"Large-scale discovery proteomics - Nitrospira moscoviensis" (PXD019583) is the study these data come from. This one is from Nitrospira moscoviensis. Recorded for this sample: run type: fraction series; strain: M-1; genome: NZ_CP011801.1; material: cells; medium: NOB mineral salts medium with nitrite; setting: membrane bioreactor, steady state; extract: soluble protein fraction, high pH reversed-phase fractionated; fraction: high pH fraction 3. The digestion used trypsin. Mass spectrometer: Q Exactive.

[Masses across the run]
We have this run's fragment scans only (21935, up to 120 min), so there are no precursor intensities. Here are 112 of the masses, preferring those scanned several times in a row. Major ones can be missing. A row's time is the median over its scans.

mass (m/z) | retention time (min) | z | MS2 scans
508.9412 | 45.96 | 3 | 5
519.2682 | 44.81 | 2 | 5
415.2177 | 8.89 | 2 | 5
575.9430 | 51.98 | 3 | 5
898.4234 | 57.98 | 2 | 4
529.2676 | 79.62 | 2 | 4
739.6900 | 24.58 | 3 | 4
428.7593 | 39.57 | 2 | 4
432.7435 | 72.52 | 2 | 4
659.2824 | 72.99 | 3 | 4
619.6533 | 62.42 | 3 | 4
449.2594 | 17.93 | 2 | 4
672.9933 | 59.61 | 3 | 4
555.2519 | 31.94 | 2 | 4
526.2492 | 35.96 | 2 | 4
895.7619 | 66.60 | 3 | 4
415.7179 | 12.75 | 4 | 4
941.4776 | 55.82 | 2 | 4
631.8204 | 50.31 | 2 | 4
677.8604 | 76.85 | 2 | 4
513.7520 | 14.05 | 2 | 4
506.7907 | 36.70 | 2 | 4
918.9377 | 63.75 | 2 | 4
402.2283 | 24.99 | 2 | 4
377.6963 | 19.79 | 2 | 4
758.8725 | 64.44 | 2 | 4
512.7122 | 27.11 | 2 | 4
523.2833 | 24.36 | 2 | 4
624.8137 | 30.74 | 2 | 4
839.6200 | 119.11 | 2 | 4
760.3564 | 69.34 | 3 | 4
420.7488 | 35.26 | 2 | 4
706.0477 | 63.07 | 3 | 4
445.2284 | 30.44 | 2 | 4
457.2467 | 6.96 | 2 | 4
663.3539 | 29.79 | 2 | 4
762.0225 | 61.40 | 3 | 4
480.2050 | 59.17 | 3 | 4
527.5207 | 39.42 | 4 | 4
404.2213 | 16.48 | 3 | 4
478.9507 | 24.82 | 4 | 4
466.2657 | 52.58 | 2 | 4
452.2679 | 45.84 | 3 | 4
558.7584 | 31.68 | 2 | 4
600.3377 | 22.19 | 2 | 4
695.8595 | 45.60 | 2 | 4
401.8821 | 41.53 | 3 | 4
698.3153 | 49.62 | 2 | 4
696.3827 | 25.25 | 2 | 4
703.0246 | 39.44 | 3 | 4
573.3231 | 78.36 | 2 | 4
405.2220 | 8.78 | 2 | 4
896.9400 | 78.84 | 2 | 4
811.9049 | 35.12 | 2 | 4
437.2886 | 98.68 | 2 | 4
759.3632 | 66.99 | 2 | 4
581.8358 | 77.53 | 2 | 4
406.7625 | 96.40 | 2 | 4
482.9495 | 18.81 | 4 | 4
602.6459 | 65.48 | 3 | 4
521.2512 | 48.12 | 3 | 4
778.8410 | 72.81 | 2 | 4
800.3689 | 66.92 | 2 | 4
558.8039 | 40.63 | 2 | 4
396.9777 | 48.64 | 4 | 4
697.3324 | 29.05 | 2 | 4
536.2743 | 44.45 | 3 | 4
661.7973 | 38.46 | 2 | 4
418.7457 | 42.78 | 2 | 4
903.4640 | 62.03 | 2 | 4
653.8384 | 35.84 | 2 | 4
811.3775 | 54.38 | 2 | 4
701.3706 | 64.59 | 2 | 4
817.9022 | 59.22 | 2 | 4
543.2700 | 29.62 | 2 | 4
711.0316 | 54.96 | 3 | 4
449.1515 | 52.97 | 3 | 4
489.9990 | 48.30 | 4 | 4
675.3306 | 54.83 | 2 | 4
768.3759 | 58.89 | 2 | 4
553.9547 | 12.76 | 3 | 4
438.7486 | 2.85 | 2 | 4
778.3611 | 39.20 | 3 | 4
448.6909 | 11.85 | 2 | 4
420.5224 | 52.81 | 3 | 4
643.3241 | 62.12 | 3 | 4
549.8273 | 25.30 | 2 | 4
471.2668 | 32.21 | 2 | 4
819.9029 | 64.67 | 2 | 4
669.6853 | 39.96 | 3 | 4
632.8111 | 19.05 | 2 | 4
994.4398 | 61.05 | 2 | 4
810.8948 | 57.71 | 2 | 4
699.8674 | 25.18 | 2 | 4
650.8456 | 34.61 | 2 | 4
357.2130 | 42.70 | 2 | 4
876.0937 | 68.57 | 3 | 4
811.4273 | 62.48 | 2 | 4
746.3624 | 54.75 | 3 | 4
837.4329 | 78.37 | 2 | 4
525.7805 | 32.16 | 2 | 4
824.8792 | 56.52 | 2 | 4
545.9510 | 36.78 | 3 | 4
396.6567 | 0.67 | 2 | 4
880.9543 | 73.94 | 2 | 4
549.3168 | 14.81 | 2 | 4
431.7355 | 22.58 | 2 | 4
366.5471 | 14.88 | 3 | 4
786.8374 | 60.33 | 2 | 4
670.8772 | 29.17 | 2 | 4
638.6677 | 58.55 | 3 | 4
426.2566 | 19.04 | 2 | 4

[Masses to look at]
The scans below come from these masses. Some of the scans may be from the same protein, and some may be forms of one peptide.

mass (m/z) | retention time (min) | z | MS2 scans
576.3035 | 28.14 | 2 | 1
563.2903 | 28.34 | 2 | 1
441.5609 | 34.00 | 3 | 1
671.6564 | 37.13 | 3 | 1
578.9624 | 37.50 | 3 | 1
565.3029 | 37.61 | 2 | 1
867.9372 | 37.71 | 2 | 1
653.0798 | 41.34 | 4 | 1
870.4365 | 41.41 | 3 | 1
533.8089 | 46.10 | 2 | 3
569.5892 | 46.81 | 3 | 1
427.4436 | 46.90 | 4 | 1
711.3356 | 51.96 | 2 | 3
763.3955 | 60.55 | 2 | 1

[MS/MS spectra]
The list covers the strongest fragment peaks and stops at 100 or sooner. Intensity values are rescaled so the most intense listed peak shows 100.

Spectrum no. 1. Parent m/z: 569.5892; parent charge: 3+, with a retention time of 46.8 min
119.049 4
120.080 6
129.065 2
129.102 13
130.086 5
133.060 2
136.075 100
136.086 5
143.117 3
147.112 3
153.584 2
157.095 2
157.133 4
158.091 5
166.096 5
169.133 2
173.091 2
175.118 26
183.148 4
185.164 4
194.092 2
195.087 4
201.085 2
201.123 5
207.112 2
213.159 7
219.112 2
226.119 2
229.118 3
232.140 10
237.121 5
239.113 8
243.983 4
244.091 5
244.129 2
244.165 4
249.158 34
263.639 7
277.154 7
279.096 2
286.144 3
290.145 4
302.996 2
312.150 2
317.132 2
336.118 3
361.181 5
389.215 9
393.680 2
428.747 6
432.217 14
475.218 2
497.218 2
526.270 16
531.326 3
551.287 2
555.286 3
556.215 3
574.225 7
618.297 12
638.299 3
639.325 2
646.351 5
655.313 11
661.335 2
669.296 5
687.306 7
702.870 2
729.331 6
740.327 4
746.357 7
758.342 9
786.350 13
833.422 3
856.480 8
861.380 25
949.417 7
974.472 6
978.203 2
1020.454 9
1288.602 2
Interpreted peaks: 136.08: Y immonium; 158.09: y1-NH3; 175.12: y1; 239.11: b2; 263.64: y4^2+; 279.10: int YD; 290.15: y2; 336.12: int YDG; 389.22: y3; 393.68: y6^2+; 497.22: int MEHV; 526.27: y4; 556.22: b5-H2O; 574.23: b5; 655.31: y5; 669.30: b6-H2O; 687.31: b6; 740.33: b7-H2O; 758.34: b7; 786.35: y6; 949.42: y7; 1020.45: y8
Best match: HTYDGLAYMEHVDR [99%]
Source protein: Fibronectin type-III domain-containing protein (NITMOv2_3374, A0A0K2GFN6)

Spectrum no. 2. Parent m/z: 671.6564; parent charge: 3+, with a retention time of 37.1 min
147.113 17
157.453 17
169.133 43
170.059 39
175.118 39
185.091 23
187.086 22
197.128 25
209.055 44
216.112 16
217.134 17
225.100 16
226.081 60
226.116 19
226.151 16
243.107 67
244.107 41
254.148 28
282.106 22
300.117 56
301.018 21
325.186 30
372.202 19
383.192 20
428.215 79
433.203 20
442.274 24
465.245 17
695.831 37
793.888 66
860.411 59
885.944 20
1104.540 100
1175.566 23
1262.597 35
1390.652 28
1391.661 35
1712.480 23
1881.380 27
Interpreted peaks: 169.13: int PV-CO; 185.09: int PS; 197.13: int PV; 225.10: b2-H2O; 226.08: b2-NH3; 226.12: int QP; 243.11: b2; 254.15: int PVG; 325.19: int PVGA; 428.22: int PSKD; 433.20: y3; 695.83: y13^2+; 793.89: y15^2+; 860.41: y7; 885.94: y17^2+; 1104.54: y9; 1175.57: y10; 1262.60: y11; 1390.65: y13; 1391.66: y13 isotope
Best match: NQPSPVGASAPFPSKDREE [90%]
Source protein: Epoxyqueuosine reductase (queG, A0A0K2G919)

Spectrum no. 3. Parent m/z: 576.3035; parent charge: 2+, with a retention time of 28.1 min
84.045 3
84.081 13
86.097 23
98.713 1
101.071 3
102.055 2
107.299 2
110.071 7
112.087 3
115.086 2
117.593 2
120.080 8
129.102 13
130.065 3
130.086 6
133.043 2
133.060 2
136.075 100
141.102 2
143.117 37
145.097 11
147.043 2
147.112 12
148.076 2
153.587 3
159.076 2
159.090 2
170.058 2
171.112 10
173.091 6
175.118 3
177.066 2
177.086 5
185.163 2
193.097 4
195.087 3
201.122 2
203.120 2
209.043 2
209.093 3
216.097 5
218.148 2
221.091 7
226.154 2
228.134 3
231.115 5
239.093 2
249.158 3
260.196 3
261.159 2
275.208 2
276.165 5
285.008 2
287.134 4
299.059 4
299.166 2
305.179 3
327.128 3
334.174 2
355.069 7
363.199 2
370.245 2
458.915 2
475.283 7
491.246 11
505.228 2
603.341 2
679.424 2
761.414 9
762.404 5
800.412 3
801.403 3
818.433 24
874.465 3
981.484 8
Interpreted peaks: 84.05: Q-NH3 immonium; 84.08: K-NH3 immonium; 86.10: L/I immonium; 101.07: Q immonium; 129.10: y1-H2O; 130.09: y1-NH3; 136.08: Y immonium; 143.12: a2; 147.11: y1; 159.08: int GT; 171.11: b2; 193.10: int YG-CO; 216.10: int QS; 221.09: int YG; 260.20: y2; 287.13: int GTQ; 334.17: b3; 370.25: y3-H2O; 475.28: y4; 491.25: y9^2+; 603.34: y5; 761.41: y7; 800.41: y8-H2O; 801.40: y8-NH3; 818.43: y8; 981.48: y9
Best match: GLYGGTQSQLK [99%]
Source protein: Peptidoglycan glycosyltransferase RodA (mrdB, A0A0K2G9N1)

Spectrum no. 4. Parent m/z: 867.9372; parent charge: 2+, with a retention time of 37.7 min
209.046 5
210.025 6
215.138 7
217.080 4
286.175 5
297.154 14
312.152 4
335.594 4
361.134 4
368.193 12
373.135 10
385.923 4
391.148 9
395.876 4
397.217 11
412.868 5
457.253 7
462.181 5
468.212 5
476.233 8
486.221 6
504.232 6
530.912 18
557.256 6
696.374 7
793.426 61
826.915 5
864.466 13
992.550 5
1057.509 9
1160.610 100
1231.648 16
Interpreted peaks: 215.14: int TL; 217.08: int DT; 286.18: int TLA; 297.15: int PAQ; 368.19: int APAQ; 373.14: b4-H2O; 391.15: b4; 397.22: y9^2+; 457.25: y5; 476.23: a5; 486.22: b5-H2O; 504.23: b5; 557.26: b6-H2O; 696.37: y8; 793.43: y9; 864.47: y10; 1160.61: y13; 1231.65: y14
Best match: SSDTLAPAQAPPAAGPAGR [90%]
Source protein: histidine kinase (NITMOv2_0155, A0A0K2G6N8)

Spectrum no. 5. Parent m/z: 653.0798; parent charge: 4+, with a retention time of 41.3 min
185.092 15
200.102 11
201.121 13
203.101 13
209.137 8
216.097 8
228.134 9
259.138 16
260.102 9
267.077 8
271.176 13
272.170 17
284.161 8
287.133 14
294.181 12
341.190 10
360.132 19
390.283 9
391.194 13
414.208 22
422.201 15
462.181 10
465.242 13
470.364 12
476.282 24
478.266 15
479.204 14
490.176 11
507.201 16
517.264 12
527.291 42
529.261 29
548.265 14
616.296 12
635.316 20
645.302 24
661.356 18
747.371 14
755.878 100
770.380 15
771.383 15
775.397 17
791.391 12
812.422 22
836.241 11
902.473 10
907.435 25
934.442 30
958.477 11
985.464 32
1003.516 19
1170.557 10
Interpreted peaks: 271.18: y2-NH3; 341.19: int PSR; 414.21: b4; 476.28: y4; 527.29: b5; 747.37: y14-NH3^2+; 755.88: y14^2+; 770.38: b7; 771.38: b7 isotope; 812.42: y15^2+; 985.46: b9; 1170.56: y11
Best match: RGEAIQDSQIPSRPGPEAQDTSIR at M+1 [90%]
Source protein: Uncharacterized protein (NITMOv2_0613, A0A0K2G868)

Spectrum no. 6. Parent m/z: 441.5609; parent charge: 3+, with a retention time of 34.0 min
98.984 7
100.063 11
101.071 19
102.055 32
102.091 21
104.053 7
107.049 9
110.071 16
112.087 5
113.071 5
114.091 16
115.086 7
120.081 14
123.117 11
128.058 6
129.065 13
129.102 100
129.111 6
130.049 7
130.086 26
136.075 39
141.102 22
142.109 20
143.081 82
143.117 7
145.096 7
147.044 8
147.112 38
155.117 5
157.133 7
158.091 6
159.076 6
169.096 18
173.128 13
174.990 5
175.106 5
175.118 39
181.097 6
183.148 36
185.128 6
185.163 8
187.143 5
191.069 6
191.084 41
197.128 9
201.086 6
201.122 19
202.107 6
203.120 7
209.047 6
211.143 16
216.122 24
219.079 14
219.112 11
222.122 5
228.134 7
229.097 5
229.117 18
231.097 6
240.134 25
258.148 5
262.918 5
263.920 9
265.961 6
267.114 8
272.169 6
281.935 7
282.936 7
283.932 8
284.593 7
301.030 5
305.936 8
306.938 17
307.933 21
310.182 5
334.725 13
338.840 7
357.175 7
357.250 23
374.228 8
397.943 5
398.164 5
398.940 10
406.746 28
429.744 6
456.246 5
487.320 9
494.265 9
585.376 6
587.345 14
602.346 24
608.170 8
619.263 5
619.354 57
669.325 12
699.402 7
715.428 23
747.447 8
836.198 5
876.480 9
Interpreted peaks: 102.06: E immonium; 104.05: M immonium; 112.09: R-NH3 immonium; 120.08: F immonium; 129.11: R immonium; 158.09: y1-NH3; 175.12: y1; 191.08: a2; 219.08: b2; 310.18: y5^2+; 374.23: y6^2+; 429.74: y7-H2O^2+; 494.27: y8-H2O^2+; 619.35: y5; 747.45: y6
Best match: SMVEEKPTFVR [98%]
Source protein: histidine kinase (NITMOv2_0155, A0A0K2G6N8)

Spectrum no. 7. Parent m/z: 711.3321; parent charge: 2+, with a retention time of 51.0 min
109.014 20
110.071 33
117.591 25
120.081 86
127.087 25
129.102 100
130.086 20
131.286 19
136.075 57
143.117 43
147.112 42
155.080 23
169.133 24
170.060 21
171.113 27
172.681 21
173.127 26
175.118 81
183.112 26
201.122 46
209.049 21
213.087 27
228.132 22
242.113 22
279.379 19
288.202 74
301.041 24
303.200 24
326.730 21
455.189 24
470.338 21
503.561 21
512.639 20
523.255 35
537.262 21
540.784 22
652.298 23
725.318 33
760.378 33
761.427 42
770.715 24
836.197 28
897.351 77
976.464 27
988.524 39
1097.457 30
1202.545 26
Interpreted peaks: 120.08: F immonium; 143.12: a2; 171.11: b2; 175.12: y1; 228.13: b3; 242.11: int GPS; 523.26: y4; 725.32: y6
Best match: GIGPSIGDSDFNSR [90%]
Source protein: Uncharacterized protein (NITMOv2_0613, A0A0K2G868)

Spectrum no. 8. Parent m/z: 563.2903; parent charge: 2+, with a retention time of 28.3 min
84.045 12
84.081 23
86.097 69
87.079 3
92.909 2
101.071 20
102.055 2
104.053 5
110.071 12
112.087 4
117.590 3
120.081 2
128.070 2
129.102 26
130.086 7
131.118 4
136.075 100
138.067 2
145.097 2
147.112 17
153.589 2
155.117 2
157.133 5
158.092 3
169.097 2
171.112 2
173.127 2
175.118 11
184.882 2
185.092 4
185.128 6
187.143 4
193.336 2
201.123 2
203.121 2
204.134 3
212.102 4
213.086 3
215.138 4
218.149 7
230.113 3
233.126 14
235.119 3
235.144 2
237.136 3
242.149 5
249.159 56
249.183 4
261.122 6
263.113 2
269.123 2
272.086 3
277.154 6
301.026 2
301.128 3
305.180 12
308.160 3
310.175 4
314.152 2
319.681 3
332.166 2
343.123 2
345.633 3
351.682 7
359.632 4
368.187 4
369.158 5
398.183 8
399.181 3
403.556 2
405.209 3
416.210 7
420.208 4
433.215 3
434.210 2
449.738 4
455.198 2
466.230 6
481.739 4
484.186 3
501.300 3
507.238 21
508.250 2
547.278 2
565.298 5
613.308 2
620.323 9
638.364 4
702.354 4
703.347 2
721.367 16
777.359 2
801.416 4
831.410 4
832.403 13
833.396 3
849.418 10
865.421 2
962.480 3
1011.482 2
Interpreted peaks: 84.05: Q-NH3 immonium; 84.08: K-NH3 immonium; 86.10: L/I immonium; 101.07: Q immonium; 129.10: y1-H2O; 130.09: y1-NH3; 136.08: Y immonium; 147.11: y1; 187.14: int TI-CO; 201.12: y2-NH3; 212.10: int QT-H2O; 215.14: int TI; 218.15: y2; 230.11: int QT; 242.15: int LQ; 249.16: a2; 277.15: b2; 305.18: y3; 405.21: b3; 416.21: y8-H2O^2+; 420.21: y4; 507.24: y5; 620.32: y6; 703.35: y7-H2O; 721.37: y7; 831.41: y8-H2O; 832.40: y8-NH3; 849.42: y8
Best match: YLQTISDSAK [99%]
Source protein: histidine kinase (NITMOv2_0155, A0A0K2G6N8)

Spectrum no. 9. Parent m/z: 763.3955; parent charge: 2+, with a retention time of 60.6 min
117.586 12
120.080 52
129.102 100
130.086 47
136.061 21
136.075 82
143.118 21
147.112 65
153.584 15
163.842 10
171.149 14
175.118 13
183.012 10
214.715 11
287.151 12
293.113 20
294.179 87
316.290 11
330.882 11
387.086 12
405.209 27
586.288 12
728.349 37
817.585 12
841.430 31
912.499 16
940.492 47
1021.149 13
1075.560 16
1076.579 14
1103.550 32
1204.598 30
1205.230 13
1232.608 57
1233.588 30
Interpreted peaks: 120.08: F immonium; 129.10: y1-H2O; 130.09: y1-NH3; 136.08: Y immonium; 147.11: y1; 293.11: int YE; 294.18: y2; 405.21: y3-H2O; 586.29: y4; 728.35: b6; 841.43: b7; 940.49: b8; 1103.55: b9; 1232.61: b10
Best match: VLDREDLVYEFK [90%]
Source protein: Sulfopyruvate decarboxylase, beta subunit (comE, A0A0K2G7V5)

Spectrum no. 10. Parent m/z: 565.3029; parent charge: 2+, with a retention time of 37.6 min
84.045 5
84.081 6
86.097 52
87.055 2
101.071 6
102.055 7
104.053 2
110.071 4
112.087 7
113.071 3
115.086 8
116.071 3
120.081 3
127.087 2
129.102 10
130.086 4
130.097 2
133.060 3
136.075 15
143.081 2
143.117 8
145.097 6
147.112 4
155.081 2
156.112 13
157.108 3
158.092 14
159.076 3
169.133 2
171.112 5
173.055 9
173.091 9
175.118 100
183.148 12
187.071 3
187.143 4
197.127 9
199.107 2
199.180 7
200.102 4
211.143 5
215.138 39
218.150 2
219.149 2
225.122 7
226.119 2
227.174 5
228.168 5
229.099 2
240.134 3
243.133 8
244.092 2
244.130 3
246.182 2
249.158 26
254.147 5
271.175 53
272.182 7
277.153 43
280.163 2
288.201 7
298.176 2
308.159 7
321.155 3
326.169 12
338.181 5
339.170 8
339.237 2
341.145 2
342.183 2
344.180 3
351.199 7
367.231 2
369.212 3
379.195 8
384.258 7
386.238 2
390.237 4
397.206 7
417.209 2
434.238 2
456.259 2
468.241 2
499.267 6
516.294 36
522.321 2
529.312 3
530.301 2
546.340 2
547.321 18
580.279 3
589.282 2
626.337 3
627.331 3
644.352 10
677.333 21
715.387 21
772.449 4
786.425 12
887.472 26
Interpreted peaks: 84.05: E-H2O immonium; 86.10: L/I immonium; 101.07: Q immonium; 102.06: a1; 104.05: M immonium; 112.09: R-NH3 immonium; 115.09: int AA-CO; 143.08: int AA; 145.10: int TA-CO; 155.08: int TA-H2O; 157.11: y1-H2O; 158.09: y1-NH3; 173.09: int TA; 175.12: y1; 200.10: int AQ; 215.14: a2; 225.12: b2-H2O; 226.12: int QP; 229.10: int PM; 243.13: b2; 244.13: int TAA; 271.18: y2-NH3; 288.20: y2; 326.17: b3-H2O; 342.18: int PMI; 344.18: b3; 397.21: b4-H2O; 468.24: b5-H2O; 499.27: y4-NH3; 516.29: y4; 627.33: y5-NH3; 644.35: y5; 715.39: y6; 786.43: y7; 887.47: y8
Best match: ELTAAQPMIR [99%]
Source protein: Putative Response regulator, CheY like (Modular protein) (NITMOv2_2469, A0A0K2GE55)

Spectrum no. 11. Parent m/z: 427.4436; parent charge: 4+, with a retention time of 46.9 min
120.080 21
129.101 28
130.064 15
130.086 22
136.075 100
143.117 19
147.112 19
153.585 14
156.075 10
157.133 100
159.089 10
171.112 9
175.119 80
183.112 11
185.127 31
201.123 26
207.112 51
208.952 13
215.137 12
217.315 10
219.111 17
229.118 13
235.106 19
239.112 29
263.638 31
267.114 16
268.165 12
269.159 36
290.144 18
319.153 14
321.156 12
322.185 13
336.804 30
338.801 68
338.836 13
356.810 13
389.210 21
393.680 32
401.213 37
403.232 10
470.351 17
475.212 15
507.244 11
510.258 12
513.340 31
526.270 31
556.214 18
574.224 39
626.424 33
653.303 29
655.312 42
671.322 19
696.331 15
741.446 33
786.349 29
Same neutral mass as scan 1, at another charge and at about the same time. Recurring here: scan 1's y1, y2, y3, y4, y4^2+, y5, y6 and y6^2+.
Interpreted peaks: 136.08: Y immonium; 175.12: y1; 219.11: y5^3+; 239.11: b2; 263.64: y4^2+; 290.14: y2; 319.15: y5-H2O^2+; 389.21: y3; 393.68: y6^2+; 475.21: y7^2+; 526.27: y4; 556.21: b5-H2O; 574.22: b5; 655.31: y5; 786.35: y6
Best match: HTYDGLAYMEHVDR [99%]
Source protein: Fibronectin type-III domain-containing protein (NITMOv2_3374, A0A0K2GFN6)

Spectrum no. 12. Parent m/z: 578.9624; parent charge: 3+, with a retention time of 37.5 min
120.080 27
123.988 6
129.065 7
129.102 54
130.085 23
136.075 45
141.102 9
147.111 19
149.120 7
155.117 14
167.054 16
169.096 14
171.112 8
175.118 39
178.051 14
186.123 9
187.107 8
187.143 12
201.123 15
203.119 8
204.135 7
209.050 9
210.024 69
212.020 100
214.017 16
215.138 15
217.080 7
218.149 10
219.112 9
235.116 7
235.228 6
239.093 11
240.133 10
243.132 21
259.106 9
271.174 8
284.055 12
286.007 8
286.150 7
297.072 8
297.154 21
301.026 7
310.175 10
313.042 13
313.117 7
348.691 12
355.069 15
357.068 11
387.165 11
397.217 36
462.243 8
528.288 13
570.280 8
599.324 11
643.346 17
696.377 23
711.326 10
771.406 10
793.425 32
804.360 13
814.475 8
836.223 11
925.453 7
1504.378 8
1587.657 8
Same neutral mass as scan 4, at another charge and at about the same time. The peaks in common include scan 4's y8, y9 and y9^2+.
Interpreted peaks: 175.12: y1; 286.15: y3-NH3; 348.69: y8^2+; 397.22: y9^2+; 528.29: y6; 599.32: y7; 696.38: y8; 793.43: y9
Best match: SSDTLAPAQAPPAAGPAGR [90%]
Source protein: histidine kinase (NITMOv2_0155, A0A0K2G6N8)

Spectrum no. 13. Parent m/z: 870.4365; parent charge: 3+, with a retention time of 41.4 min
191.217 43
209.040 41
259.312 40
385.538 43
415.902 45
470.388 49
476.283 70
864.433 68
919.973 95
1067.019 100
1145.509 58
Interpreted peaks: 476.28: y4; 864.43: parent-NH3^3+; 919.97: y17^2+; 1067.02: b20^2+
Best match: RGEAIQDSQIPSRPGPEAQDTSIR at M+1 [60%]
Source protein: Uncharacterized protein (NITMOv2_0613, A0A0K2G868), if the peptide is right

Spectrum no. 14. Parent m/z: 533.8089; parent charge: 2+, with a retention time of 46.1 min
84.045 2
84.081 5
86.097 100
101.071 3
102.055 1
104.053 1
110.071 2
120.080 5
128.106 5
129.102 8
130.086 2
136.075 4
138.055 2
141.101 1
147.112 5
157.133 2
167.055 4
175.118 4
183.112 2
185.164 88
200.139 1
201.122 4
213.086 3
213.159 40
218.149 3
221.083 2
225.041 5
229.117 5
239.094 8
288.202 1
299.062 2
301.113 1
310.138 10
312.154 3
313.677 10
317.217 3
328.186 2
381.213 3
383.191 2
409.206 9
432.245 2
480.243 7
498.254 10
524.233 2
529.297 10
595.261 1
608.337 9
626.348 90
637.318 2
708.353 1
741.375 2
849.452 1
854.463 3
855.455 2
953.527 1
Interpreted peaks: 84.08: K-NH3 immonium; 86.10: L/I immonium; 129.10: y1-H2O; 130.09: y1-NH3; 147.11: y1; 185.16: a2; 200.14: y2-H2O; 201.12: y2-NH3; 213.09: int DP; 213.16: b2; 218.15: y2; 229.12: int LD; 310.14: int DPP; 312.15: int PDV; 313.68: y6^2+; 317.22: y3; 328.19: int VLD; 383.19: int PDVA; 409.21: int PPDV; 432.25: y4; 480.24: int PPDVA; 529.30: y5; 608.34: y6-H2O; 626.35: y6; 741.38: y7; 854.46: y8; 953.53: y9
Best match: IVLDPPDVAK [99%]
Source protein: Sulfopyruvate decarboxylase, beta subunit (comE, A0A0K2G7V5)

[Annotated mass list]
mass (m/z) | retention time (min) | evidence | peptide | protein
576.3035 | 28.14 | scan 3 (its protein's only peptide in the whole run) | GLYGGTQSQLK | mrdB (rests on one peptide)
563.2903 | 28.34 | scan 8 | YLQTISDSAK | histidine kinase (A0A0K2G6N8)
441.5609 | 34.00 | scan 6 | SMVEEKPTFVR | histidine kinase (A0A0K2G6N8)
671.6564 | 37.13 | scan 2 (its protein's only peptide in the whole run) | NQPSPVGASAPFPSKDREE | queG (rests on one peptide)
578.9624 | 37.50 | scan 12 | SSDTLAPAQAPPAAGPAGR | histidine kinase (A0A0K2G6N8)
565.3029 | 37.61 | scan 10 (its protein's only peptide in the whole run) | ELTAAQPMIR | Putative Response regulator, CheY like (Modular protein) (A0A0K2GE55) (rests on one peptide)
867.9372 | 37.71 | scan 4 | SSDTLAPAQAPPAAGPAGR | histidine kinase (A0A0K2G6N8)
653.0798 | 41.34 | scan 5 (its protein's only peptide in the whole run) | RGEAIQDSQIPSRPGPEAQDTSIR at M+1 | Uncharacterized protein (A0A0K2G868) (rests on one peptide)
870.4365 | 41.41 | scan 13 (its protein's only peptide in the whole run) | RGEAIQDSQIPSRPGPEAQDTSIR at M+1 (uncertain) | Uncharacterized protein (A0A0K2G868), if the peptide is right (rests on one peptide)
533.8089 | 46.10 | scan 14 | IVLDPPDVAK | comE
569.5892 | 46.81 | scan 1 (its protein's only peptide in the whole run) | HTYDGLAYMEHVDR | Fibronectin type-III domain-containing protein (A0A0K2GFN6) (rests on one peptide)
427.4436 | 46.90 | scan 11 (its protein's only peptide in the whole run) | HTYDGLAYMEHVDR | Fibronectin type-III domain-containing protein (A0A0K2GFN6) (rests on one peptide)
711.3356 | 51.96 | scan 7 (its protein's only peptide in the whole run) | GIGPSIGDSDFNSR | Uncharacterized protein (A0A0K2G868) (rests on one peptide)
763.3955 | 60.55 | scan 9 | VLDREDLVYEFK | comE

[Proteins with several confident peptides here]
- Scans 4, 6, 8 and 12: 3 peptides of histidine kinase (NITMOv2_0155, A0A0K2G6N8). These scans cover residues 9-27, 121-131 and 311-320 of its 495 residues.
- Scans 5 and 7: 2 peptides of Uncharacterized protein (NITMOv2_0613, A0A0K2G868). These scans cover residues 297-320 and 343-356 of its 358 residues. Scan 13 may belong here too.
- Scans 9 and 14: 2 peptides of Sulfopyruvate decarboxylase, beta subunit (comE, A0A0K2G7V5). These scans cover residues 140-151 and 176-185 of its 192 residues.